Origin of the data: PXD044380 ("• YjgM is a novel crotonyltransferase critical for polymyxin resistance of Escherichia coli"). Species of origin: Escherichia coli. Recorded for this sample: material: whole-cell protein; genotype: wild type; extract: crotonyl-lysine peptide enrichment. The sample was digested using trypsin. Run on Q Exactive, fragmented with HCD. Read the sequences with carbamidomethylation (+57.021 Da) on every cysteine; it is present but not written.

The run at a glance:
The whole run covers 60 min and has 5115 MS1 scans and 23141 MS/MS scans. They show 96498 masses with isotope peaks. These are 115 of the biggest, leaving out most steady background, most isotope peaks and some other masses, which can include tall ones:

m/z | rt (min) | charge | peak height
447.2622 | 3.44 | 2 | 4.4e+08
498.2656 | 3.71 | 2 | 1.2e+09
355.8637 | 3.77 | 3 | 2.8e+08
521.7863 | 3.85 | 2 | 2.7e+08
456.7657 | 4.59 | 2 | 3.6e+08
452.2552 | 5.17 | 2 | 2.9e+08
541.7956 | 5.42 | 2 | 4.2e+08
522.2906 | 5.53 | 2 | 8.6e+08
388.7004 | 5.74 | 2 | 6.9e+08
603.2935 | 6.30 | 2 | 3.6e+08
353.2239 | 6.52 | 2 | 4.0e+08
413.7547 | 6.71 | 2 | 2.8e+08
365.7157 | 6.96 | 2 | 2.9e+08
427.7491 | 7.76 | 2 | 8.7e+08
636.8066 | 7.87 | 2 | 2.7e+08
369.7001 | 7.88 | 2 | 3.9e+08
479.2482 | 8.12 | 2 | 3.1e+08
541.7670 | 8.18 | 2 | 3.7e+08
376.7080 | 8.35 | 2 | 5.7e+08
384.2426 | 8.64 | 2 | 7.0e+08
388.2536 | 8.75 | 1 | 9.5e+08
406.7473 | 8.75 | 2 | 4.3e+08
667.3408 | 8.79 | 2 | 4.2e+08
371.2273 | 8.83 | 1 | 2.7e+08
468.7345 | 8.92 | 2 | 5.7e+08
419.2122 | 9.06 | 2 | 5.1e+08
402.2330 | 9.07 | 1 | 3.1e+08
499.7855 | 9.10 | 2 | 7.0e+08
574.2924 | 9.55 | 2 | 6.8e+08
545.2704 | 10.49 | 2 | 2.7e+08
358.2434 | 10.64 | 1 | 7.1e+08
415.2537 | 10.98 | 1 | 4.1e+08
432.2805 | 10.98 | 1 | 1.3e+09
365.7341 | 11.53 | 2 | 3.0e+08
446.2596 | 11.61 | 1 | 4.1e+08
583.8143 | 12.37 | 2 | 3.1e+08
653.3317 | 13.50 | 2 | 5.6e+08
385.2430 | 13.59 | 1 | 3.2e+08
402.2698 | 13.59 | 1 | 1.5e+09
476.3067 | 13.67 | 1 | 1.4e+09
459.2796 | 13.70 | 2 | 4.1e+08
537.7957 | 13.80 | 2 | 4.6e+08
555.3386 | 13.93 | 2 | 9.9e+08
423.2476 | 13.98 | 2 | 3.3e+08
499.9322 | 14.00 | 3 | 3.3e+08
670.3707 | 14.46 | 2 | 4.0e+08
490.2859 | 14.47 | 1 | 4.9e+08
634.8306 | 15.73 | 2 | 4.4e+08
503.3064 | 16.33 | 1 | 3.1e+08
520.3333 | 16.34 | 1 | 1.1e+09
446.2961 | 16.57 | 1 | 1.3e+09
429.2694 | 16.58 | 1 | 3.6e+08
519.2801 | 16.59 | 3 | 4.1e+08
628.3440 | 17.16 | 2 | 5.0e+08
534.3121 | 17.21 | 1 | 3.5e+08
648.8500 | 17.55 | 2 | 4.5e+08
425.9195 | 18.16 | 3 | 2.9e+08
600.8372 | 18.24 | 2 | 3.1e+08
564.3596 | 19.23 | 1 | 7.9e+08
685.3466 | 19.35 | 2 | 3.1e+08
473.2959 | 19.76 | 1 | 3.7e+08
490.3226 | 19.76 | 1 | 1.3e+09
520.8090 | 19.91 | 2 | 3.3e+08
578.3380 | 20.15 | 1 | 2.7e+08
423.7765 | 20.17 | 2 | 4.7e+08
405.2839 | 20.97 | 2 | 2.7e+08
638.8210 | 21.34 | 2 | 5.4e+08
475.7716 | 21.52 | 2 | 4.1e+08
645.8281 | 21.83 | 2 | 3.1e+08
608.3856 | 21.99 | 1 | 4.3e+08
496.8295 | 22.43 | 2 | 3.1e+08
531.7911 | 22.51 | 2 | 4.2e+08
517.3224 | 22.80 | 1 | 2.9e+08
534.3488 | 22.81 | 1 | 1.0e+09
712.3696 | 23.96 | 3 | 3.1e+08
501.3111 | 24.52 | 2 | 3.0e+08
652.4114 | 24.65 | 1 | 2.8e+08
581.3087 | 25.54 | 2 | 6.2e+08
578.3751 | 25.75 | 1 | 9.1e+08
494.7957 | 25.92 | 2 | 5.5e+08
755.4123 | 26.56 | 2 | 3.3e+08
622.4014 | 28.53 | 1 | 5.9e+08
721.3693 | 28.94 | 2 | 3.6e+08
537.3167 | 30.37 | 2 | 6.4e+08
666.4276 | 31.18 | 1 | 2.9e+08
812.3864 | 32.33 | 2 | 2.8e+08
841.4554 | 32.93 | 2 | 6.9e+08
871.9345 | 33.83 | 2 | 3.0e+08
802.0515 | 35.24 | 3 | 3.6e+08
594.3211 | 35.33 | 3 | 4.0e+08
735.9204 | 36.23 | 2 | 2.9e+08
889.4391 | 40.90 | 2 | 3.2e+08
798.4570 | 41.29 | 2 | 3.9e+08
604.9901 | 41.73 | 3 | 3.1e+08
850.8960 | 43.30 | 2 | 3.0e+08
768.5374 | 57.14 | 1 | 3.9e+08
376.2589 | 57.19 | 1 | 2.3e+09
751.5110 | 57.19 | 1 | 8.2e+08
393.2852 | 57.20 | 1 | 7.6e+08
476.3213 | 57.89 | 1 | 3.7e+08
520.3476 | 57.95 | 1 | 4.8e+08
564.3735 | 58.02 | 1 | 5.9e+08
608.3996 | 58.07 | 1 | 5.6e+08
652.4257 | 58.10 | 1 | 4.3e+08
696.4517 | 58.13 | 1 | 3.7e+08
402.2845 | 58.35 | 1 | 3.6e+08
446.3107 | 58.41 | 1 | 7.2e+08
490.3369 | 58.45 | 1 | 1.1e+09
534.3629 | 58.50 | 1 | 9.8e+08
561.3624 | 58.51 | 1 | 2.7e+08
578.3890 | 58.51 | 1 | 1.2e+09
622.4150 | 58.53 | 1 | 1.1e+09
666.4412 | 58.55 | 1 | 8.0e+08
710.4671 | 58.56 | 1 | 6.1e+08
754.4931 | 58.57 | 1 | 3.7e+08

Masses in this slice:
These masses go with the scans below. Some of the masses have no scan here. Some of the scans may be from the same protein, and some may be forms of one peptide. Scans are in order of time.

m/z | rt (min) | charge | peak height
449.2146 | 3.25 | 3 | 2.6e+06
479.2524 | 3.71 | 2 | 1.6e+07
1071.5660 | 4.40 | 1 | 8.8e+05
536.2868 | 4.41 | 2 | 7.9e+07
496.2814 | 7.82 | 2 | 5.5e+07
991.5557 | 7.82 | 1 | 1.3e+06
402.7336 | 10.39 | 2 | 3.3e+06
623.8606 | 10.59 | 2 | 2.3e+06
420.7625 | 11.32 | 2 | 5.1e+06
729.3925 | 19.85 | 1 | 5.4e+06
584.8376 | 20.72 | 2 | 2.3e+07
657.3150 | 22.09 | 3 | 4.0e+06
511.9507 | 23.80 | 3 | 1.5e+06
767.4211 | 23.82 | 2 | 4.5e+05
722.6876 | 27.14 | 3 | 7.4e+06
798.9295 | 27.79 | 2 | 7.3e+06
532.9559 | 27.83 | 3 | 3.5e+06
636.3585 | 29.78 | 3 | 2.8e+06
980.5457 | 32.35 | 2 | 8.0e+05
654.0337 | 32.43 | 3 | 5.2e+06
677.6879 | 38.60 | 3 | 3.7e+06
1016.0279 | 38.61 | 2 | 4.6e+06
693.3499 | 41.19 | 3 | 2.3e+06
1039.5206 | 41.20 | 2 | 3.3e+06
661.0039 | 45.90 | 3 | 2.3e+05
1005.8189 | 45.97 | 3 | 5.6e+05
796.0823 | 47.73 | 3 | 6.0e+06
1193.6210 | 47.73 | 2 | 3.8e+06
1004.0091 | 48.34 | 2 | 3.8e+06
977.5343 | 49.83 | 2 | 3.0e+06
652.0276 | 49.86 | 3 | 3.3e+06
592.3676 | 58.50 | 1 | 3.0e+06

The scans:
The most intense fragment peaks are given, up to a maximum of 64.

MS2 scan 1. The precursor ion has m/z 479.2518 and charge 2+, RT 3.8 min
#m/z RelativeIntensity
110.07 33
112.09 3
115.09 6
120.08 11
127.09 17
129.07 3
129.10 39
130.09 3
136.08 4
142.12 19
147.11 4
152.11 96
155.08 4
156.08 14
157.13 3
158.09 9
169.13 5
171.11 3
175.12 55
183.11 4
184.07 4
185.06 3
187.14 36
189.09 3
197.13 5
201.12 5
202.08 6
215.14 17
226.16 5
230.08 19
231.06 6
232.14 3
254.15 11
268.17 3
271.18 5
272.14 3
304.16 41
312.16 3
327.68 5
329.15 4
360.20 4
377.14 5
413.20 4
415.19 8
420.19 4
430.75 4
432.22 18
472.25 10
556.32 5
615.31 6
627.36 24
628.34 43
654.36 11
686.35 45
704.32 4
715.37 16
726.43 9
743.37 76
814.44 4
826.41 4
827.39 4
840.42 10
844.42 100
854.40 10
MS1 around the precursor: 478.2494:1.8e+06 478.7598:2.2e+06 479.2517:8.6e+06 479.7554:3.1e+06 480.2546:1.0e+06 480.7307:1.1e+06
Annotated peaks:
* 175.12 = y_1 +R
* 304.16 = y_2 +E
* 432.22 = y_3 +Q
* 628.34 = y_4 +K(cr)
* 743.37 = y_5 +D
* 844.42 = y_6 +T
* 215.14 = b_2 +IT
* 327.68 = b_5(2+) +DK(cr)Q
* 158.09 = y_1-17
* 415.19 = y_3-17
* 826.41 = y_6-18
* 827.39 = y_6-17
* 197.13 = b_2-18
* 312.16 = b_3-18
* 187.14 = a_2
* 413.20 = internal TDK(cr)
* 112.09 = imm R-17
Candidate: ITDK(cr)QER
Assignment confidence: 99%

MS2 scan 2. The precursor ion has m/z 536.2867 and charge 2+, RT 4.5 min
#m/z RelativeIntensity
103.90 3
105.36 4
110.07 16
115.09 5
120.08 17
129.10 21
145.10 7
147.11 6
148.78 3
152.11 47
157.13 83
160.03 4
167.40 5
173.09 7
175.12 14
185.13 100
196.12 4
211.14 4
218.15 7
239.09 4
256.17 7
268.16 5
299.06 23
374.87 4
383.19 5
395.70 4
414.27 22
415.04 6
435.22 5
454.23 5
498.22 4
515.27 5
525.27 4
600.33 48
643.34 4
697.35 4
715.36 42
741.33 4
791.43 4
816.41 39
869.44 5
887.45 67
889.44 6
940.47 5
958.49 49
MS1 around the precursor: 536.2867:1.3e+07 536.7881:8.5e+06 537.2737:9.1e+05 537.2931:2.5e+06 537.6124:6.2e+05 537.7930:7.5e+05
Annotated peaks:
* 147.11 = y_1 +K
* 218.15 = y_2 +A
* 414.27 = y_3 +K(cr)
* 600.33 = y_5 +GE
* 715.36 = y_6 +D
* 816.41 = y_7 +T
* 887.45 = y_8 +A
* 958.49 = y_9 +A
* 185.13 = b_2 +IA
* 256.17 = b_3 +A
* 129.10 = y_1-18
* 697.35 = y_6-18
* 869.44 = y_8-18
* 435.22 = y_8-18(2+)
* 940.47 = y_9-18
* 454.23 = b_5-18
* 157.13 = a_2
* 145.10 = internal AT-28
* 173.09 = internal AT
* 268.16 = internal K(cr)A
* 383.19 = internal GEK(cr)
Candidate: IAATDGEK(cr)AK
Assignment confidence: 99%

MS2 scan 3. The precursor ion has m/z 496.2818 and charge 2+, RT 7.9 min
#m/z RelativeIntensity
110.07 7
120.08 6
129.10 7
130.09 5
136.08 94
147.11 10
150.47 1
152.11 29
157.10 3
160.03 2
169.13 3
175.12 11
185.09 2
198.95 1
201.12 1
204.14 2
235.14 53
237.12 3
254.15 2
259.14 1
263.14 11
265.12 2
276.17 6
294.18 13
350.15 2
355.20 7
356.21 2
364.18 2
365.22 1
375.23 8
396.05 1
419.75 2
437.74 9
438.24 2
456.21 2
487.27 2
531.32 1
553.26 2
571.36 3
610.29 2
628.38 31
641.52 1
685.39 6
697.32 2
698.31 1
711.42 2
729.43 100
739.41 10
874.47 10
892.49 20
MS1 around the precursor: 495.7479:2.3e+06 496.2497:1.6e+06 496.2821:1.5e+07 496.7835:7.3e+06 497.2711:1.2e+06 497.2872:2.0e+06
Annotated peaks:
* 175.12 = y_1 +R
* 276.17 = y_2 +T
* 375.23 = y_3 +V
* 571.36 = y_4 +K(cr)
* 628.38 = y_5 +G
* 729.43 = y_6 +T
* 365.22 = y_6(2+)
* 892.49 = y_7 +Y
* 263.14 = b_2 +VY
* 364.18 = b_3 +T
* 259.14 = y_2-17
* 711.42 = y_6-18
* 356.21 = y_6-18(2+)
* 874.47 = y_7-18
* 437.74 = y_7-18(2+)
* 235.14 = a_2
* 487.27 = precursor-18(2+)
* 201.12 = internal VT
* 237.12 = internal YT-28
* 254.15 = internal GK(cr)
* 265.12 = internal YT
* 355.20 = internal TGK(cr)
* 136.08 = imm Y
Candidate: VYTGK(cr)VTR
Assignment confidence: 99%

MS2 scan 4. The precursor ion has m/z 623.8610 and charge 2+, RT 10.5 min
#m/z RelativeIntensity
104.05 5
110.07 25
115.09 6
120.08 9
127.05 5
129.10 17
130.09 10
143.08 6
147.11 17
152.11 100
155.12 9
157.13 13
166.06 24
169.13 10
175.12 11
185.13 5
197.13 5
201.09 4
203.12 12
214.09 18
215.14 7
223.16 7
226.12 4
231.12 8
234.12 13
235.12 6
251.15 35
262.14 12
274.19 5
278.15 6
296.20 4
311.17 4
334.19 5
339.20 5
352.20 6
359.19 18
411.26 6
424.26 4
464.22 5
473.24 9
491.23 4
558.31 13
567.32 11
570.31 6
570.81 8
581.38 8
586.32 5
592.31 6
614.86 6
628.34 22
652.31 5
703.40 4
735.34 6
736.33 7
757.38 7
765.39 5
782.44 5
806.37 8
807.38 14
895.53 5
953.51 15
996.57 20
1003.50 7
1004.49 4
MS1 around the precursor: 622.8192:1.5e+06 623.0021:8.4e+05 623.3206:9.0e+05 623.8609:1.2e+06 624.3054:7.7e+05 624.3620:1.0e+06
Annotated peaks:
* 147.11 = y_1 +K
* 262.14 = y_2 +D
* 359.19 = y_3 +P
* 473.24 = y_4 +N
* 586.32 = y_5 +I
* 782.44 = y_6 +K(cr)
* 895.53 = y_7 +I
* 996.57 = y_8 +T
* 567.32 = y_9(2+) +H
* 251.15 = b_2 +IH
* 352.20 = b_3 +T
* 129.10 = y_1-18
* 130.09 = y_1-17
* 558.31 = y_9-18(2+)
* 334.19 = b_3-18
* 223.16 = a_2
* 614.86 = precursor-18(2+)
* 411.26 = internal TIK(cr)
* 424.26 = internal K(cr)IN
* 110.07 = imm H
Candidate: IHTIK(cr)INPDK
Assignment confidence: 99%

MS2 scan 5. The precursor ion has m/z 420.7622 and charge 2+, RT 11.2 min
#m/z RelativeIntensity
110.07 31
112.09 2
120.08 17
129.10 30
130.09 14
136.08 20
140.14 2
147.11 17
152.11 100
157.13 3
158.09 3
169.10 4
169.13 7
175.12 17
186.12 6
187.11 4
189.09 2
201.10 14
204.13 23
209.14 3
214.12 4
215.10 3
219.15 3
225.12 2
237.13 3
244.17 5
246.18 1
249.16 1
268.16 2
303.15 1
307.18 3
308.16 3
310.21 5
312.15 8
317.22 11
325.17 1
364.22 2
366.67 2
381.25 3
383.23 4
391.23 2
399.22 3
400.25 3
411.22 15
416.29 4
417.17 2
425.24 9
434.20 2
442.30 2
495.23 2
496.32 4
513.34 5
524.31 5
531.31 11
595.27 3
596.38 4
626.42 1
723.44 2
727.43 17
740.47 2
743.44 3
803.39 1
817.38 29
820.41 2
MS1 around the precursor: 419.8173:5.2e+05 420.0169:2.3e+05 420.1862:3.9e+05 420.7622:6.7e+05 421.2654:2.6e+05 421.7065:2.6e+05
Annotated peaks:
* 147.11 = y_1 +K
* 204.13 = y_2 +G
* 317.22 = y_3 +I
* 416.29 = y_4 +V
* 531.31 = y_5 +D
* 727.43 = y_6 +K(cr)
* 364.22 = y_6(2+)
* 310.21 = b_2 +IK(cr)
* 425.24 = b_3 +D
* 524.31 = b_4 +V
* 129.10 = y_1-18
* 130.09 = y_1-17
* 186.12 = y_2-18
* 187.11 = y_2-17
* 496.32 = a_4
* 411.22 = internal K(cr)DV
Candidate: IK(cr)DVIGK
Assignment confidence: 99%

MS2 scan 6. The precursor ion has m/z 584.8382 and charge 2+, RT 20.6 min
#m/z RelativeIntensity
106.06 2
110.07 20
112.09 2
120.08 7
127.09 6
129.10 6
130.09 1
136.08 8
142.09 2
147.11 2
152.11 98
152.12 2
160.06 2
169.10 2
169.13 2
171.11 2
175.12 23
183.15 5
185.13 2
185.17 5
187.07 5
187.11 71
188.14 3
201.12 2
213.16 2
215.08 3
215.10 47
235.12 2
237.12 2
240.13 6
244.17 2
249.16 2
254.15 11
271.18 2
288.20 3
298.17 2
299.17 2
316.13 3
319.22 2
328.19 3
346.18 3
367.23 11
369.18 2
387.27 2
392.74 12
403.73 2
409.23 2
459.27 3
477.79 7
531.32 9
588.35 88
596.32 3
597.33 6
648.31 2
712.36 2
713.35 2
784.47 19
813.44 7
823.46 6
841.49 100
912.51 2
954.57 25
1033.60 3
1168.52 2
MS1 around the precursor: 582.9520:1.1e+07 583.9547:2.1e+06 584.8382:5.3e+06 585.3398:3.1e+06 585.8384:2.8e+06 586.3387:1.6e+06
Annotated peaks:
* 175.12 = y_1 +R
* 288.20 = y_2 +I
* 387.27 = y_3 +V
* 531.32 = y_5 +GS
* 588.35 = y_6 +G
* 784.47 = y_7 +K(cr)
* 392.74 = y_7(2+)
* 841.49 = y_8 +G
* 954.57 = y_9 +I
* 477.79 = y_9(2+)
* 215.10 = b_2 +DV
* 328.19 = b_3 +I
* 271.18 = y_2-17
* 187.11 = a_2
* 171.11 = internal IG
* 185.17 = internal VI-28
* 213.16 = internal VI
* 254.15 = internal GK(cr)
* 367.23 = internal IGK(cr)
* 112.09 = imm R-17
Candidate: DVIGK(cr)GGSVIR
Assignment confidence: 99%

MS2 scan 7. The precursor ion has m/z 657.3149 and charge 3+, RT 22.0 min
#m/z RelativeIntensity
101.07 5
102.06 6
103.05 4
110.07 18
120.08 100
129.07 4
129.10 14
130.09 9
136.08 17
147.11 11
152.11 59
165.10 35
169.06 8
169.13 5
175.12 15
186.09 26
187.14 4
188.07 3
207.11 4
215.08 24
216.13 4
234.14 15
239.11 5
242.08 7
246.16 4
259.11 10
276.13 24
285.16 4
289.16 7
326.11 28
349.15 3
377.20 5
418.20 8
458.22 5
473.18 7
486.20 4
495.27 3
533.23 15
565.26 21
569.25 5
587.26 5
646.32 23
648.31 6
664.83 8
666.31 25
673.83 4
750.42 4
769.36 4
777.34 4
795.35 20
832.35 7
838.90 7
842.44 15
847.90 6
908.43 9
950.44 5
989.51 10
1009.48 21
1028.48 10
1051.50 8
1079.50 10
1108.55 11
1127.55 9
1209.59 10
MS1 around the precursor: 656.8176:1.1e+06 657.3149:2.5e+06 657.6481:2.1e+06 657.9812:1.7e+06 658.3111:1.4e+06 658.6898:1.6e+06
Annotated peaks:
* 175.12 = y_1 +R
* 246.16 = y_2 +A
* 377.20 = y_3 +M
* 565.26 = y_5 +GM
* 666.31 = y_6 +T
* 795.35 = y_7 +E
* 908.43 = y_8 +L
* 1009.48 = y_9 +T
* 1108.55 = y_10 +V
* 1209.59 = y_11 +T
* 673.83 = y_12(2+) +H
* 847.90 = y_15(2+) +YGQ
* 276.13 = b_2 +FQ
* 777.34 = y_7-18
* 664.83 = y_12-18(2+)
* 838.90 = y_15-18(2+)
* 259.11 = b_2-17
* 186.09 = internal GQ
* 239.11 = internal HT
* 349.15 = internal QYG
* 101.07 = imm Q
* 102.06 = imm E
* 110.07 = imm H
* 120.08 = imm F
* 136.08 = imm Y
Candidate: FQYGQHTVTLETGMMAR
Assignment confidence: 99%

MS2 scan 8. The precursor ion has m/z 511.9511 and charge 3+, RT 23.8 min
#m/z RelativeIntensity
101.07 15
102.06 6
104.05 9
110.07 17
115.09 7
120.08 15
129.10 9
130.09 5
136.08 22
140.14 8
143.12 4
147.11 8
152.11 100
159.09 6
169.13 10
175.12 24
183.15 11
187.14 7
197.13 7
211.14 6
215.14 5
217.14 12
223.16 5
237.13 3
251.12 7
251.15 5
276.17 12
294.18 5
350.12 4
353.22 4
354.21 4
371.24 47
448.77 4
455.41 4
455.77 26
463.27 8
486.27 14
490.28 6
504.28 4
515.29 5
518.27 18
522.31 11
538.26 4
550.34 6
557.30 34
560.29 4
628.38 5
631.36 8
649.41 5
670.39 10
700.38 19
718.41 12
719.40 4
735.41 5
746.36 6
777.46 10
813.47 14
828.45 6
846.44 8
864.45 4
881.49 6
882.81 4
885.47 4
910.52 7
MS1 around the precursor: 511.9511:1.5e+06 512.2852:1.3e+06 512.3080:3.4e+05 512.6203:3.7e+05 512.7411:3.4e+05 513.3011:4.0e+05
Annotated peaks:
* 175.12 = y_1 +R
* 371.24 = y_2 +K(cr)
* 486.27 = y_3 +D
* 557.30 = y_4 +A
* 670.39 = y_5 +I
* 354.21 = y_2-17
* 518.27 = b_5-18
* 631.36 = b_6-18
* 846.44 = b_8-18
* 102.06 = a_1
* 101.07 = imm Q
* 110.07 = imm H
Candidate: EGLVHISQIADK(cr)R
Assignment confidence: 99%

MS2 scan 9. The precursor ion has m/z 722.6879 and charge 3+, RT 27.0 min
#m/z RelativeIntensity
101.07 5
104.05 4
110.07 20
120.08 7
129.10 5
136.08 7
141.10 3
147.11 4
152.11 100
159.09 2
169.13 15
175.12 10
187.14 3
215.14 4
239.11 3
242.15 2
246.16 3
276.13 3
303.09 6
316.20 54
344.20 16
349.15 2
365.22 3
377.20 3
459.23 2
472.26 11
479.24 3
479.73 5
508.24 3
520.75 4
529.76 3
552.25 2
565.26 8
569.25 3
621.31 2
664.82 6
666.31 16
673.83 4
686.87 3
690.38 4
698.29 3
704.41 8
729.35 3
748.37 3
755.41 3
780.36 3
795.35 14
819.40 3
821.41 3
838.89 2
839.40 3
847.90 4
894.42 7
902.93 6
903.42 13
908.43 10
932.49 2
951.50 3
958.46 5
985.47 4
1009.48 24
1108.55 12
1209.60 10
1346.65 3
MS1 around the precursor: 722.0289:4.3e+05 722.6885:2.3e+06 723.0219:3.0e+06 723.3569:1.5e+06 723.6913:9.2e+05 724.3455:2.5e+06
Relative to scan 7, the neutral mass is about 196.12 Da heavier. Shared peaks include that scan's y_6, y_7, y_8, y_9, y_10, y_11, y_12(2+) and y_15(2+). Shifted by that mass: scan 7's b_2 to 472.26 (b_3 here).
Annotated peaks:
* 175.12 = y_1 +R
* 246.16 = y_2 +A
* 377.20 = y_3 +M
* 508.24 = y_4 +M
* 565.26 = y_5 +G
* 666.31 = y_6 +T
* 795.35 = y_7 +E
* 908.43 = y_8 +L
* 1009.48 = y_9 +T
* 1108.55 = y_10 +V
* 1209.60 = y_11 +T
* 1346.65 = y_12 +H
* 673.83 = y_12(2+)
* 847.90 = y_15(2+) +YGQ
* 985.47 = y_17(2+) +FQ
* 344.20 = b_2 +K(cr)F
* 472.26 = b_3 +Q
* 479.24 = b_7(2+)
* 529.76 = b_8(2+) +T
* 664.82 = y_12-18(2+)
* 729.35 = y_13-17(2+)
* 838.89 = y_15-18(2+)
* 839.40 = y_15-17(2+)
* 902.93 = y_16-18(2+)
* 903.42 = y_16-17(2+)
* 520.75 = b_8-18(2+)
* 169.13 = a_1
* 316.20 = a_2
* 187.14 = internal TL-28
* 215.14 = internal TL
* 239.11 = internal HT
* 276.13 = internal FQ
* 349.15 = internal QYG
* 101.07 = imm Q
* 104.05 = imm M
* 110.07 = imm H
* 120.08 = imm F
* 136.08 = imm Y
Candidate: K(cr)FQYGQHTVTLETGMMAR
Assignment confidence: 99%

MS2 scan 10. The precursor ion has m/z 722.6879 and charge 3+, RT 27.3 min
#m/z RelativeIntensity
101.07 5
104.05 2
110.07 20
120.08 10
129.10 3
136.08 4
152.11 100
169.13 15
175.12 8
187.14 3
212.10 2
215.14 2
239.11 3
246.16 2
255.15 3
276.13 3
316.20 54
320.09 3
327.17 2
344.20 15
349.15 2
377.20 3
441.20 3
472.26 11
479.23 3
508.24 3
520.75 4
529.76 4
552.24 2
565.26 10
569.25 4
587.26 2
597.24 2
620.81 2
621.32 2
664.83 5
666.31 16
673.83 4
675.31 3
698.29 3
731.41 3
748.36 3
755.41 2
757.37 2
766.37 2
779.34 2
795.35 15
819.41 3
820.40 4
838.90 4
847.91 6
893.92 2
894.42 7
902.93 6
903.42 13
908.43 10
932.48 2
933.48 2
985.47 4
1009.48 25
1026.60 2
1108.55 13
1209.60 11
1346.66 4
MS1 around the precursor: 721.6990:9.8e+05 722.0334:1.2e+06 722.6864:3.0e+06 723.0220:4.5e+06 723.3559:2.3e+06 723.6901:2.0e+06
The same precursor as scan 9 and at about the same time. The peaks in common include that scan's y_8, y_9, y_10, y_11, y_12, y_12(2+), y_15(2+) and y_17(2+).
Annotated peaks:
* 175.12 = y_1 +R
* 246.16 = y_2 +A
* 377.20 = y_3 +M
* 508.24 = y_4 +M
* 565.26 = y_5 +G
* 666.31 = y_6 +T
* 795.35 = y_7 +E
* 908.43 = y_8 +L
* 1009.48 = y_9 +T
* 1108.55 = y_10 +V
* 1209.60 = y_11 +T
* 1346.66 = y_12 +H
* 673.83 = y_12(2+)
* 766.37 = y_14(2+) +GQ
* 847.91 = y_15(2+) +Y
* 985.47 = y_17(2+) +FQ
* 344.20 = b_2 +K(cr)F
* 472.26 = b_3 +Q
* 820.40 = b_6 +YGQ
* 479.23 = b_7(2+) +H
* 529.76 = b_8(2+) +T
* 664.83 = y_12-18(2+)
* 757.37 = y_14-18(2+)
* 838.90 = y_15-18(2+)
* 902.93 = y_16-18(2+)
* 903.42 = y_16-17(2+)
* 327.17 = b_2-17
* 675.31 = b_5-17
* 520.75 = b_8-18(2+)
* 620.81 = b_10-18(2+)
* 169.13 = a_1
* 316.20 = a_2
* 187.14 = internal TL-28
* 215.14 = internal TL
* 239.11 = internal HT
* 276.13 = internal FQ
* 349.15 = internal QYG
* 101.07 = imm Q
* 104.05 = imm M
* 110.07 = imm H
* 120.08 = imm F
* 136.08 = imm Y
* 621.32 = b_10-18(2+)+i
Candidate: K(cr)FQYGQHTVTLETGMMAR
Assignment confidence: 99%

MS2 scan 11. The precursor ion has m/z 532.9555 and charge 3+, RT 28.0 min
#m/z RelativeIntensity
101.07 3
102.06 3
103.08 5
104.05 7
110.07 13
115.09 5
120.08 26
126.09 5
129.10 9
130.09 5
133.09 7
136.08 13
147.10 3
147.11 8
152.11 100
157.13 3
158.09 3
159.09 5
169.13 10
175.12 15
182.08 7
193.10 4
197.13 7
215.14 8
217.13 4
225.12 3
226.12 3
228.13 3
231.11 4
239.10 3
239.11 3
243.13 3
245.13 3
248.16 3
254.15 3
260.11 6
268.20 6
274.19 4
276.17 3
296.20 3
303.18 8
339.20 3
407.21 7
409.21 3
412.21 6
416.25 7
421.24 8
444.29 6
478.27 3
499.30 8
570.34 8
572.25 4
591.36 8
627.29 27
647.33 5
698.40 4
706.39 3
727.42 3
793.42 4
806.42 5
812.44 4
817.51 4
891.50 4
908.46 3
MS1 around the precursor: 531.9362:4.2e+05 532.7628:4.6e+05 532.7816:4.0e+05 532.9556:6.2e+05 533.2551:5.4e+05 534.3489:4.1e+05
Annotated peaks:
* 175.12 = y_1 +R
* 303.18 = y_3 +GA
* 499.30 = y_4 +K(cr)
* 570.34 = y_5 +A
* 698.40 = y_6 +Q
* 812.44 = y_7 +N
* 243.13 = b_2 +EI
* 158.09 = y_1-17
* 225.12 = b_2-18
* 102.06 = a_1
* 215.14 = a_2
* 101.07 = imm Q
* 104.05 = imm M
Candidate: EIMQVALNQAK(cr)GAR
Assignment confidence: 90%

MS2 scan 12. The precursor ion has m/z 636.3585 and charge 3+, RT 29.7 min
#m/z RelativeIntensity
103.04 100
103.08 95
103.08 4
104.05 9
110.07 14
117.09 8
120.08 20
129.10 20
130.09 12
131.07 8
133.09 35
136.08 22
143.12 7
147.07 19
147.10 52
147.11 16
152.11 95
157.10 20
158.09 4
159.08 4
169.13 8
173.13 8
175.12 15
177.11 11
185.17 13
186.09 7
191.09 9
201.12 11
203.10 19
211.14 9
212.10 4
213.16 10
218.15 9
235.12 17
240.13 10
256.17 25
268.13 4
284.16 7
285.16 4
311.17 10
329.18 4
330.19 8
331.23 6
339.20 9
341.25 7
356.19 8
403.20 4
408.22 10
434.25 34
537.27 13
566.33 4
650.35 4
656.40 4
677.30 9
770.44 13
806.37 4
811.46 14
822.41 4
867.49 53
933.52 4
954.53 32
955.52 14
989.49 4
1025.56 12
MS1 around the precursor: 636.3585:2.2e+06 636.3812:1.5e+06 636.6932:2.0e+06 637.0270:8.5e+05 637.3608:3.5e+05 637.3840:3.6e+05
Annotated peaks: none
Candidate: unassigned

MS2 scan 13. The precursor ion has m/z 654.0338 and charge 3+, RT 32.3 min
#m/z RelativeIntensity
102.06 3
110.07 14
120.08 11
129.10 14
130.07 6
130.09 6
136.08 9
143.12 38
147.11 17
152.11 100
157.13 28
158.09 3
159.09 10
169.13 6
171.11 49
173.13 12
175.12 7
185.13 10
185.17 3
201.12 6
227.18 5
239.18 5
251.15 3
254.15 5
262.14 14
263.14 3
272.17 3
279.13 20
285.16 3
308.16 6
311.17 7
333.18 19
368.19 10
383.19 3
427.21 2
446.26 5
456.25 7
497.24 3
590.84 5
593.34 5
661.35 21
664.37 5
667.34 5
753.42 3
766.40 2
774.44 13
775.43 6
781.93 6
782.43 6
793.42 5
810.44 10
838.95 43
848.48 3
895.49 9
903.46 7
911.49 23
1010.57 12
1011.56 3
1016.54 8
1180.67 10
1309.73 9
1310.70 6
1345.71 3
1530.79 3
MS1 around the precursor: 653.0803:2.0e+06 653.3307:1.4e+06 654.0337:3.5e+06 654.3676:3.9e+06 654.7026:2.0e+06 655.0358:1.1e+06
Annotated peaks:
* 147.11 = y_1 +K
* 262.14 = y_2 +D
* 333.18 = y_3 +A
* 446.26 = y_4 +I
* 661.35 = y_6 +SQ
* 774.44 = y_7 +I
* 911.49 = y_8 +H
* 456.25 = y_8(2+)
* 1010.57 = y_9 +V
* 1180.67 = y_11 +GL
* 590.84 = y_11(2+)
* 753.42 = y_13(2+) +K(cr)E
* 781.93 = y_14(2+) +G
* 810.44 = y_15(2+) +G
* 838.95 = y_16(2+) +G
* 895.49 = y_17(2+) +I
* 171.11 = b_2 +VA
* 129.10 = y_1-18
* 130.09 = y_1-17
* 143.12 = a_2
* 157.13 = internal AI-28
* 173.13 = internal IS-28
* 185.13 = internal AI
* 201.12 = internal IS
* 251.15 = internal HI
* 254.15 = internal GK(cr)
* 285.16 = internal IGGG
* 311.17 = internal GGK(cr)
* 368.19 = internal GGGK(cr)
* 383.19 = internal GK(cr)E
* 102.06 = imm E
* 110.07 = imm H
* 782.43 = y_14(2+)+i
Candidate: VAIGGGK(cr)EGLVHISQIADK
Assignment confidence: 90%

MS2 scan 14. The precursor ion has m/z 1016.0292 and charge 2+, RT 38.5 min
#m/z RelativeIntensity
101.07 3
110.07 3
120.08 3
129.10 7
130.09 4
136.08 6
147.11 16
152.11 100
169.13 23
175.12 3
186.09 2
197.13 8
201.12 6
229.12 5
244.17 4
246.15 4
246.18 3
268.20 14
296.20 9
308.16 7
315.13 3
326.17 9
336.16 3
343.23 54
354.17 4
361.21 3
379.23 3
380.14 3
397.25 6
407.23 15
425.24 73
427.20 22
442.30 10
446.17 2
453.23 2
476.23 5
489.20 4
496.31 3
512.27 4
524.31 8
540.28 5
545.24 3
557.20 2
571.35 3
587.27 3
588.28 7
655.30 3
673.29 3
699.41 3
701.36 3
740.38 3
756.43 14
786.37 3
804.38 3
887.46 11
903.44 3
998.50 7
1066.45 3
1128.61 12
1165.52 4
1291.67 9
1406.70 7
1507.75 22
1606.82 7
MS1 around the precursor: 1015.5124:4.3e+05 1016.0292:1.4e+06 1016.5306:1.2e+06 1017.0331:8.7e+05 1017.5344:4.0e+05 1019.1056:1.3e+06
Annotated peaks:
* 147.11 = y_1 +K
* 246.18 = y_2 +V
* 343.23 = y_3 +P
* 442.30 = y_4 +V
* 571.35 = y_5 +E
* 699.41 = y_6 +Q
* 756.43 = y_7 +G
* 887.46 = y_8 +M
* 1128.61 = y_10 +LQ
* 1291.67 = y_11 +Y
* 1406.70 = y_12 +D
* 1507.75 = y_13 +T
* 1606.82 = y_14 +V
* 229.12 = b_2 +VE
* 425.24 = b_3 +K(cr)
* 524.31 = b_4 +V
* 740.38 = b_6 +TD
* 903.44 = b_7 +Y
* 129.10 = y_1-18
* 130.09 = y_1-17
* 407.23 = b_3-18
* 786.37 = b_13-18(2+)
* 201.12 = a_2
* 397.25 = a_3
* 496.31 = a_4
* 169.13 = internal VP-28
* 186.09 = internal GQ
* 197.13 = internal VP
* 268.20 = internal K(cr)V-28
* 296.20 = internal K(cr)V
* 308.16 = internal EK(cr)-18
* 315.13 = internal GQE
* 326.17 = internal EK(cr)
* 380.14 = internal TDY
* 446.17 = internal MGQE
* 512.27 = internal K(cr)VTD
* 101.07 = imm Q
* 136.08 = imm Y
Candidate: VEK(cr)VTDYLQMGQEVPVK
Assignment confidence: 99%

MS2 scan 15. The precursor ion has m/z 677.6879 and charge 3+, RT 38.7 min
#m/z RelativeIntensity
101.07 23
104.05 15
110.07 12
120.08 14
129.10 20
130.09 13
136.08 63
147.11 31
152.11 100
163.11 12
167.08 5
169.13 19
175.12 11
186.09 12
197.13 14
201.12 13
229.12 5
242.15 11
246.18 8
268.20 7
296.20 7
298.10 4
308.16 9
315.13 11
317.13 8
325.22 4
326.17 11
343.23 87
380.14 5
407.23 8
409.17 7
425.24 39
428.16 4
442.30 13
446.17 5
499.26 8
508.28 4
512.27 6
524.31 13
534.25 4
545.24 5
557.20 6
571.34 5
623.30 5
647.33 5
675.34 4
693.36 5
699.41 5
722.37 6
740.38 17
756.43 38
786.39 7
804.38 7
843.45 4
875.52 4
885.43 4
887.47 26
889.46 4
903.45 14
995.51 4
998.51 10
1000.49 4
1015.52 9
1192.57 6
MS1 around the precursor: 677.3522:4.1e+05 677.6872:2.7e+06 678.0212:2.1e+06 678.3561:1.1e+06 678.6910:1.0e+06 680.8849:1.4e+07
The same neutral mass as scan 14, in a different charge state and at about the same time. Shared peaks include scan 14's y_1, y_2, y_3, y_4, y_5, y_6, y_7 and y_8.
Annotated peaks:
* 147.11 = y_1 +K
* 246.18 = y_2 +V
* 343.23 = y_3 +P
* 442.30 = y_4 +V
* 571.34 = y_5 +E
* 699.41 = y_6 +Q
* 756.43 = y_7 +G
* 887.47 = y_8 +M
* 1015.52 = y_9 +Q
* 229.12 = b_2 +VE
* 425.24 = b_3 +K(cr)
* 524.31 = b_4 +V
* 740.38 = b_6 +TD
* 903.45 = b_7 +Y
* 129.10 = y_1-18
* 130.09 = y_1-17
* 325.22 = y_3-18
* 499.26 = y_9-18(2+)
* 407.23 = b_3-18
* 722.37 = b_6-18
* 885.43 = b_7-18
* 201.12 = a_2
* 169.13 = internal VP-28
* 186.09 = internal GQ
* 197.13 = internal VP
* 242.15 = internal LQ
* 268.20 = internal K(cr)V-28
* 296.20 = internal K(cr)V
* 308.16 = internal EK(cr)-18
* 315.13 = internal GQE
* 317.13 = internal QMG
* 326.17 = internal EK(cr)
* 380.14 = internal TDY
* 446.17 = internal MGQE
* 512.27 = internal K(cr)VTD
* 101.07 = imm Q
* 104.05 = imm M
* 136.08 = imm Y
Candidate: VEK(cr)VTDYLQMGQEVPVK
Assignment confidence: 99%

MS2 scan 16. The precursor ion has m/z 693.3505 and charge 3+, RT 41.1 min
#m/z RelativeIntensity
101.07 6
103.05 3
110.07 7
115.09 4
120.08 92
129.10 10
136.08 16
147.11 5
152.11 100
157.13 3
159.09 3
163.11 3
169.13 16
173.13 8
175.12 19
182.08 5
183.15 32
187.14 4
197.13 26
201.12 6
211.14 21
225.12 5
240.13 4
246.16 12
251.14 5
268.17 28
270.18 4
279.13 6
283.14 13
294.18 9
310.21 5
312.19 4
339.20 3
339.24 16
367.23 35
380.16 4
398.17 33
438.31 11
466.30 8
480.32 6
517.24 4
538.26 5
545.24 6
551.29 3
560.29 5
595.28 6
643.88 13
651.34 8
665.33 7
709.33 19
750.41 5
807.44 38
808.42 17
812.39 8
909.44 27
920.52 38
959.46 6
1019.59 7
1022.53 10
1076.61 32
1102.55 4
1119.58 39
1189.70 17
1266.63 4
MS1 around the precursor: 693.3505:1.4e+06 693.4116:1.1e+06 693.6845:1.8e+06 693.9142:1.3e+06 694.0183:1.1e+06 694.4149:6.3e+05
Annotated peaks:
* 175.12 = y_1 +R
* 595.28 = y_4 +YQE
* 709.33 = y_5 +N
* 909.44 = y_7 +TV
* 1022.53 = y_8 +L
* 1119.58 = y_9 +P
* 560.29 = y_9(2+)
* 268.17 = b_2 +AK(cr)
* 665.33 = b_6
* 812.39 = b_7 +F
* 959.46 = b_8 +F
* 1102.55 = y_9-17
* 551.29 = y_9-18(2+)
* 251.14 = b_2-17
* 283.14 = internal PGQ
* 294.18 = internal PLT-18
* 312.19 = internal PLT
* 398.17 = internal PGQD
* 545.24 = internal PGQDF
* 101.07 = imm Q
* 120.08 = imm F
* 136.08 = imm Y
Candidate: AK(cr)PGQDFFPLTVNYQER
Assignment confidence: 99%

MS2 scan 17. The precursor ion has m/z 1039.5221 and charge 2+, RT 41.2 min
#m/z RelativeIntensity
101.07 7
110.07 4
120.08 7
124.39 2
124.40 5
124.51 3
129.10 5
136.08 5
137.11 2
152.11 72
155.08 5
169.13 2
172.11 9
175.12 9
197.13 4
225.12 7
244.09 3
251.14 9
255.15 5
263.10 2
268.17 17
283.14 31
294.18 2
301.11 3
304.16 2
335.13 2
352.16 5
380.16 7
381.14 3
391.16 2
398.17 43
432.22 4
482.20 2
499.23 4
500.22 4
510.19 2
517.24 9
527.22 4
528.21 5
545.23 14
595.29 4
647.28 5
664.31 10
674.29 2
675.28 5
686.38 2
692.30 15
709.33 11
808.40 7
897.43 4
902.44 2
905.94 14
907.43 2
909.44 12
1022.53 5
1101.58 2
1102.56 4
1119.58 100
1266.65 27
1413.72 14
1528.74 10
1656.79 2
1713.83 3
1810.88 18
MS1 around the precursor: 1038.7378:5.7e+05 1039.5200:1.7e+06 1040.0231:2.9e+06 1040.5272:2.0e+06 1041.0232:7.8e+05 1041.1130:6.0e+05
Same neutral mass as scan 16, in a different charge state and at about the same time. Shared peaks include scan 16's b_2, y_1, y_4, y_5, y_7, y_8 and y_9.
Annotated peaks:
* 175.12 = y_1 +R
* 304.16 = y_2 +E
* 432.22 = y_3 +Q
* 595.29 = y_4 +Y
* 709.33 = y_5 +N
* 808.40 = y_6 +V
* 909.44 = y_7 +T
* 1022.53 = y_8 +L
* 1119.58 = y_9 +P
* 1266.65 = y_10 +F
* 1413.72 = y_11 +F
* 1528.74 = y_12 +D
* 1656.79 = y_13 +Q
* 1713.83 = y_14 +G
* 1810.88 = y_15 +P
* 905.94 = y_15(2+)
* 268.17 = b_2 +AK(cr)
* 692.30 = y_5-17
* 1101.58 = y_9-18
* 1102.56 = y_9-17
* 897.43 = y_15-17(2+)
* 251.14 = b_2-17
* 155.08 = internal PG
* 244.09 = internal QD
* 263.10 = internal DF
* 283.14 = internal PGQ
* 294.18 = internal K(cr)P
* 301.11 = internal GQD
* 391.16 = internal QDF
* 398.17 = internal PGQD
* 545.23 = internal PGQDF
* 101.07 = imm Q
* 120.08 = imm F
* 136.08 = imm Y
Candidate: AK(cr)PGQDFFPLTVNYQER
Assignment confidence: 99%

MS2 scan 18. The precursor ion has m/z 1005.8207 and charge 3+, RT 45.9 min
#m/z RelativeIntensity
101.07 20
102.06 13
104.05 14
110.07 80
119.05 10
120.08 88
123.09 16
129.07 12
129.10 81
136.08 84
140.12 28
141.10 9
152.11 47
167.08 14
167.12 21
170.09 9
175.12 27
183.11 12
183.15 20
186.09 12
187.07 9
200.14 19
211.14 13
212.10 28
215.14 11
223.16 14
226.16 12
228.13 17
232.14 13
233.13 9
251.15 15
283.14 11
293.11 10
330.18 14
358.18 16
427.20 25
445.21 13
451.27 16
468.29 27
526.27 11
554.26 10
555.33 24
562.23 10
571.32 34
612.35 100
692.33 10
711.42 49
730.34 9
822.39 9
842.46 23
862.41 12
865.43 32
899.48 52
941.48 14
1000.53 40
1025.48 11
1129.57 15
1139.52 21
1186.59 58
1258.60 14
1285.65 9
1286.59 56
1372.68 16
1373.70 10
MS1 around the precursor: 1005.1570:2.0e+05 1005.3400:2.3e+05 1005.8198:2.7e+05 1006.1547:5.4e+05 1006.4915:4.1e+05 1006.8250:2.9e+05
Annotated peaks:
* 175.12 = y_1 +R
* 468.29 = y_3 +PK(cr)
* 555.33 = y_4 +S
* 612.35 = y_5 +G
* 711.42 = y_6 +V
* 842.46 = y_7 +M
* 899.48 = y_8 +G
* 1000.53 = y_9 +T
* 1129.57 = y_10 +E
* 1186.59 = y_11 +G
* 865.43 = y_16(2+)
* 862.41 = b_7
* 1025.48 = b_8 +Y
* 1139.52 = b_9 +N
* 1286.59 = b_10 +F
* 692.33 = b_11(2+) +P
* 451.27 = y_3-17
* 1258.60 = a_10
* 187.07 = internal GE
* 358.18 = internal PPY
* 445.21 = internal PPYS
* 102.06 = imm E
* 104.05 = imm M
* 110.07 = imm H
* 120.08 = imm F
* 136.08 = imm Y
Candidate: TDTFLFHYNFPPYSVGETGMVGSPK(cr)R
Assignment confidence: 99%

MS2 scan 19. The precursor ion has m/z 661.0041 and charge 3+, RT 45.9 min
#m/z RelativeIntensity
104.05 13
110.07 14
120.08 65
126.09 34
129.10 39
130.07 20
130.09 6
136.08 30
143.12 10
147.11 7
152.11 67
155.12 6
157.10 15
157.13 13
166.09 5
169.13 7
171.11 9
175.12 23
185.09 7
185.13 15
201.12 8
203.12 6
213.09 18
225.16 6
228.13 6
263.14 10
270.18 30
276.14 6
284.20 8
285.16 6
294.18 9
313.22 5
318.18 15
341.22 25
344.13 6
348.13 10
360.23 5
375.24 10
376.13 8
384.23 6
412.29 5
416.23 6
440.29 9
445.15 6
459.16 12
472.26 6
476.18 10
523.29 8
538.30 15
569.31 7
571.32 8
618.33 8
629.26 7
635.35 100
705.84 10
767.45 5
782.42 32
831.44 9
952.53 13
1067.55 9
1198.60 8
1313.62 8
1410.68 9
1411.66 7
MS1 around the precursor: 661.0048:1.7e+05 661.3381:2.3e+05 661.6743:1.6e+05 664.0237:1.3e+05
Annotated peaks:
* 175.12 = y_1 +R
* 375.24 = y_3 +TV
* 538.30 = y_4 +Y
* 635.35 = y_5 +P
* 318.18 = y_5(2+)
* 782.42 = y_6 +F
* 952.53 = y_7 +K(ac)
* 1067.55 = y_8 +D
* 1198.60 = y_9 +M
* 1313.62 = y_10 +D
* 1410.68 = y_11 +P
* 705.84 = y_11(2+)
* 157.10 = b_2 +GV
* 270.18 = b_3 +L
* 341.22 = b_4 +A
* 440.29 = b_5 +V
* 571.32 = b_6 +M
* 618.33 = y_5-17
* 129.10 = a_2
* 313.22 = a_4
* 412.29 = a_5
* 157.13 = internal LA-28
* 171.11 = internal AV
* 185.09 = internal PD-28
* 185.13 = internal LA
* 201.12 = internal TV
* 213.09 = internal PD
* 284.20 = internal VLA
* 344.13 = internal MPD
* 459.16 = internal PDMD
* 104.05 = imm M
* 120.08 = imm F
* 126.09 = imm K(ac)-17
* 136.08 = imm Y
* 143.12 = imm K(ac)
Candidate: GVLAVMPDMDK(ac)FPYTVR
Assignment confidence: 90%

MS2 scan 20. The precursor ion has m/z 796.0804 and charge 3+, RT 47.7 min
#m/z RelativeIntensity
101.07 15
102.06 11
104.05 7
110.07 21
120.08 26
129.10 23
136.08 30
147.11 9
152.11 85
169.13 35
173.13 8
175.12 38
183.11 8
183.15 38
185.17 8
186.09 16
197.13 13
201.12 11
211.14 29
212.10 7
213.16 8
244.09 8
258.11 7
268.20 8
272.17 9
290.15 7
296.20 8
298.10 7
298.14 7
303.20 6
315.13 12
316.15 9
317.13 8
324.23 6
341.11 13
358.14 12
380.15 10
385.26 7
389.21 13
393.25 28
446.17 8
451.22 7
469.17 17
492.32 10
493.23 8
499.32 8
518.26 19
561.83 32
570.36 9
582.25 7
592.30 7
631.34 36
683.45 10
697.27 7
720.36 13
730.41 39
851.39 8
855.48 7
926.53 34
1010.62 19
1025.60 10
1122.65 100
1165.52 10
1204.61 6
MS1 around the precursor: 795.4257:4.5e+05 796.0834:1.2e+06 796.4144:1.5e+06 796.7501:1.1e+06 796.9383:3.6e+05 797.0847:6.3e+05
Annotated peaks:
* 175.12 = y_1 +R
* 290.15 = y_2 +D
* 389.21 = y_3 +V
* 518.26 = y_4 +E
* 631.34 = y_5 +L
* 730.41 = y_6 +V
* 926.53 = y_7 +K(cr)
* 1025.60 = y_8 +V
* 1122.65 = y_9 +P
* 561.83 = y_9(2+)
* 201.12 = b_2 +VT
* 316.15 = b_3 +D
* 592.30 = b_5 +YL
* 720.36 = b_6 +Q
* 851.39 = b_7 +M
* 1165.52 = b_10 +GQE
* 183.11 = b_2-18
* 298.14 = b_3-18
* 173.13 = a_2
* 169.13 = internal VP-28
* 185.17 = internal VL-28
* 186.09 = internal GQ
* 197.13 = internal VP
* 213.16 = internal VL
* 258.11 = internal QE
* 268.20 = internal VK(cr)-28
* 296.20 = internal VK(cr)
* 315.13 = internal GQE
* 317.13 = internal QMG
* 380.15 = internal TDY
* 393.25 = internal PVK(cr)
* 446.17 = internal MGQE
* 492.32 = internal VPVK(cr)
* 493.23 = internal TDYL
* 101.07 = imm Q
* 102.06 = imm E
* 104.05 = imm M
* 136.08 = imm Y
Candidate: VTDYLQMGQEVPVK(cr)VLEVDR
Assignment confidence: 99%

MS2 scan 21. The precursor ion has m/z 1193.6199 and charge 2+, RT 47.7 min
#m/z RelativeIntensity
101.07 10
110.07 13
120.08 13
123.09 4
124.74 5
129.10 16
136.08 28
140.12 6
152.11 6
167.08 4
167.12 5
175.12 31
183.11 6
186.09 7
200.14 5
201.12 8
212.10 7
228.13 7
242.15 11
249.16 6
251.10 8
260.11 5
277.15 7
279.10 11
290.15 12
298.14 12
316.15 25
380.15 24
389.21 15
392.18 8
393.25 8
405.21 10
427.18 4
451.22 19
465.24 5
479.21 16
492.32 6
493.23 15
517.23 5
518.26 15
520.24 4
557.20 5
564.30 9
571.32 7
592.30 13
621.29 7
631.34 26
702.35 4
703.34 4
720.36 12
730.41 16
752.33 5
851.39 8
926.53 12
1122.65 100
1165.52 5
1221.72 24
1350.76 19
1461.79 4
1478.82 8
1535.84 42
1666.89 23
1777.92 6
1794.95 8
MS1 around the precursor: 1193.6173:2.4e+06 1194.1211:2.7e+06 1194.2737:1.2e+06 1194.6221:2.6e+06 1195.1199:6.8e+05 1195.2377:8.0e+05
Same neutral mass as scan 20, in a different charge state and at about the same time. The peaks in common include scan 20's y_1, y_2, y_3, y_4, y_5, y_6, y_7 and y_9.
Annotated peaks:
* 175.12 = y_1 +R
* 290.15 = y_2 +D
* 389.21 = y_3 +V
* 518.26 = y_4 +E
* 631.34 = y_5 +L
* 730.41 = y_6 +V
* 926.53 = y_7 +K(cr)
* 1122.65 = y_9 +PV
* 1221.72 = y_10 +V
* 1350.76 = y_11 +E
* 1478.82 = y_12 +Q
* 1535.84 = y_13 +G
* 1666.89 = y_14 +M
* 1794.95 = y_15 +Q
* 201.12 = b_2 +VT
* 316.15 = b_3 +D
* 479.21 = b_4 +Y
* 592.30 = b_5 +L
* 720.36 = b_6 +Q
* 851.39 = b_7 +M
* 1165.52 = b_10 +GQE
* 1461.79 = y_12-17
* 1777.92 = y_15-17
* 183.11 = b_2-18
* 298.14 = b_3-18
* 702.35 = b_6-18
* 703.34 = b_6-17
* 451.22 = a_4
* 564.30 = a_5
* 186.09 = internal GQ
* 242.15 = internal LQ
* 249.16 = internal YL-28
* 251.10 = internal DY-28
* 260.11 = internal QM
* 277.15 = internal YL
* 279.10 = internal DY
* 380.15 = internal TDY
* 392.18 = internal DYL
* 393.25 = internal PVK(cr)
* 405.21 = internal YLQ
* 492.32 = internal VPVK(cr)
* 493.23 = internal TDYL
* 520.24 = internal DYLQ
* 101.07 = imm Q
* 136.08 = imm Y
Candidate: VTDYLQMGQEVPVK(cr)VLEVDR
Assignment confidence: 99%

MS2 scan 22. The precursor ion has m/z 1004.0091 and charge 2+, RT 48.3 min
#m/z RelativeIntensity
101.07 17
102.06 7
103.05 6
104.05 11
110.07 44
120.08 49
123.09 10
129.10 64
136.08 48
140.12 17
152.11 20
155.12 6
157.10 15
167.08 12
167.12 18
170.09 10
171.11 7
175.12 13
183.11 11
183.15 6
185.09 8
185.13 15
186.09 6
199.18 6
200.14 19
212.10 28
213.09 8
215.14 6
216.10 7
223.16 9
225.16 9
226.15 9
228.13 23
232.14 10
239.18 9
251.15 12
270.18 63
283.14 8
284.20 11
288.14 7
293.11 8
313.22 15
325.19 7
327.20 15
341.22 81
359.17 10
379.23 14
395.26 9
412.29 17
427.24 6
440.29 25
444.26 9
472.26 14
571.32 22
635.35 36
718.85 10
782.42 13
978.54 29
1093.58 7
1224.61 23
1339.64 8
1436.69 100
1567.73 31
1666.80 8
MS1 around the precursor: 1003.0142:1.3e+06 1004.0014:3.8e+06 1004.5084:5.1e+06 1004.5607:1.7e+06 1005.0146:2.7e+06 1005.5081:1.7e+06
Against scan 19, this peptide measures about 26.01 Da heavier. Recurring here: scan 19's b_2, b_3, b_4, b_5, b_6, y_1, y_5 and y_6. Shifted by that mass: that scan's y_7 to 978.54, y_8 to 1093.58, y_9 to 1224.61, y_10 to 1339.64, y_11 to 1436.69.
Annotated peaks:
* 175.12 = y_1 +R
* 635.35 = y_5
* 782.42 = y_6 +F
* 978.54 = y_7 +K(cr)
* 1093.58 = y_8 +D
* 1224.61 = y_9 +M
* 1339.64 = y_10 +D
* 1436.69 = y_11 +P
* 718.85 = y_11(2+)
* 1567.73 = y_12 +M
* 1666.80 = y_13 +V
* 157.10 = b_2 +GV
* 270.18 = b_3 +L
* 341.22 = b_4 +A
* 440.29 = b_5 +V
* 571.32 = b_6 +M
* 129.10 = a_2
* 313.22 = a_4
* 412.29 = a_5
* 171.11 = internal AV
* 185.09 = internal PD-28
* 185.13 = internal LA
* 213.09 = internal PD
* 284.20 = internal VLA
* 104.05 = imm M
* 120.08 = imm F
* 136.08 = imm Y
Candidate: GVLAVMPDMDK(cr)FPYTVR
Assignment confidence: 99%

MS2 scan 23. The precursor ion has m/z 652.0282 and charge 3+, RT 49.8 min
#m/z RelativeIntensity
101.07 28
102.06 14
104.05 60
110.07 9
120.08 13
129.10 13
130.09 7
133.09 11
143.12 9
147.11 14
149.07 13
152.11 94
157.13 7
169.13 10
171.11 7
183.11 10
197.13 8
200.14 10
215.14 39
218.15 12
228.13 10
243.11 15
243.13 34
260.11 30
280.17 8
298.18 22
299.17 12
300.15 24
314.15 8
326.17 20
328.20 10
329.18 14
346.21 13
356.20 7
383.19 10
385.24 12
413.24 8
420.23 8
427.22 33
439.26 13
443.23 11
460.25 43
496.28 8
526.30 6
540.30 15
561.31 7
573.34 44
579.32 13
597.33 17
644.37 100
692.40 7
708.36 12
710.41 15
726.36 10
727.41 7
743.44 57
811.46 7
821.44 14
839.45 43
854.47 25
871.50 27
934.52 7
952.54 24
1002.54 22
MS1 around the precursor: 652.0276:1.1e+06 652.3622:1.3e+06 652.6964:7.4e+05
Annotated peaks:
* 147.11 = y_1 +K
* 218.15 = y_2 +A
* 346.21 = y_3 +Q
* 460.25 = y_4 +N
* 573.34 = y_5 +L
* 644.37 = y_6 +A
* 743.44 = y_7 +V
* 871.50 = y_8 +Q
* 1002.54 = y_9 +M
* 243.13 = b_2 +IE
* 300.15 = b_3 +G
* 413.24 = b_4 +I
* 710.41 = b_6 +TK(cr)
* 839.45 = b_7 +E
* 420.23 = b_7(2+)
* 952.54 = b_8 +I
* 129.10 = y_1-18
* 130.09 = y_1-17
* 200.14 = y_2-18
* 328.20 = y_3-18
* 329.18 = y_3-17
* 443.23 = y_4-17
* 854.47 = y_8-17
* 496.28 = b_5-18
* 692.40 = b_6-18
* 821.44 = b_7-18
* 934.52 = b_8-18
* 215.14 = a_2
* 385.24 = a_4
* 811.46 = a_7
* 143.12 = internal GI-28
* 171.11 = internal GI
* 228.13 = internal QV
* 243.11 = internal NQ
* 260.11 = internal MQ
* 280.17 = internal TK(cr)-18
* 298.18 = internal TK(cr)
* 299.17 = internal QVA
* 314.15 = internal NQA
* 326.17 = internal K(cr)E
* 427.22 = internal TK(cr)E
* 439.26 = internal K(cr)EI
* 540.30 = internal ITK(cr)E
* 101.07 = imm Q
* 102.06 = imm E
* 104.05 = imm M
Candidate: IEGITK(cr)EIMQVALNQAK
Assignment confidence: 99%

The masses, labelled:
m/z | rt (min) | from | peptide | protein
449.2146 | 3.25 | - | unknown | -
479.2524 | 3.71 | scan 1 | ITDK(cr)QER | pnp
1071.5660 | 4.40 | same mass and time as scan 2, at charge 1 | IAATDGEK(cr)AK | pnp
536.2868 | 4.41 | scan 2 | IAATDGEK(cr)AK | pnp
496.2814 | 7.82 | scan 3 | VYTGK(cr)VTR | pnp
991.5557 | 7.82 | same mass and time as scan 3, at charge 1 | VYTGK(cr)VTR | pnp
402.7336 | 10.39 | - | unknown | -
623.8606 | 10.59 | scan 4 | IHTIK(cr)INPDK | pnp
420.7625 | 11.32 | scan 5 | IK(cr)DVIGK | pnp
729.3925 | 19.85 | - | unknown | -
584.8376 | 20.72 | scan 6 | DVIGK(cr)GGSVIR | pnp
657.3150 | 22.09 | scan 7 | FQYGQHTVTLETGMMAR | pnp
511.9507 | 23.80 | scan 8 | EGLVHISQIADK(cr)R | pnp
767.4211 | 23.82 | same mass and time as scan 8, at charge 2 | EGLVHISQIADK(cr)R | pnp
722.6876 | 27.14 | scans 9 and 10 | K(cr)FQYGQHTVTLETGMMAR | pnp
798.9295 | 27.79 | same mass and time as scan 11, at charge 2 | EIMQVALNQAK(cr)GAR | pnp
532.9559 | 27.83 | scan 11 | EIMQVALNQAK(cr)GAR | pnp
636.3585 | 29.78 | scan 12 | unknown | -
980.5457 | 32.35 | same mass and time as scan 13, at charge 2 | VAIGGGK(cr)EGLVHISQIADK | pnp
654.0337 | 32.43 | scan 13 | VAIGGGK(cr)EGLVHISQIADK | pnp
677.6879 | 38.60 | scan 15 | VEK(cr)VTDYLQMGQEVPVK | pnp
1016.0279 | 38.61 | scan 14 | VEK(cr)VTDYLQMGQEVPVK | pnp
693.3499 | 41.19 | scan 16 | AK(cr)PGQDFFPLTVNYQER | pnp
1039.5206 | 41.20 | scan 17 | AK(cr)PGQDFFPLTVNYQER | pnp
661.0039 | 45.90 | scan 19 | GVLAVMPDMDK(ac)FPYTVR | pnp
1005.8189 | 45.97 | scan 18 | TDTFLFHYNFPPYSVGETGMVGSPK(cr)R | pnp
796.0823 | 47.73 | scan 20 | VTDYLQMGQEVPVK(cr)VLEVDR | pnp
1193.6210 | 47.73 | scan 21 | VTDYLQMGQEVPVK(cr)VLEVDR | pnp
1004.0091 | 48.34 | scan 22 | GVLAVMPDMDK(cr)FPYTVR | pnp
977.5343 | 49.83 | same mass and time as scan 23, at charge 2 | IEGITK(cr)EIMQVALNQAK | pnp
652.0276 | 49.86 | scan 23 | IEGITK(cr)EIMQVALNQAK | pnp
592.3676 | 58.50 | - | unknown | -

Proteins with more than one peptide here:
- Scans 1, 2, 3, 4, 5, 6, 7, 8, 9, 10, 11, 13, 14, 15, 16, 17, 18, 19, 20, 21, 22 and 23: 17 peptides of Polyribonucleotide nucleotidyltransferase (pnp, Q8X9M3). These scans cover residues 8-25, 50-66, 260-266, 373-398, 410-426, 511-530, 555-577, 597-606, 624-631 and 639-681 of its 711 residues.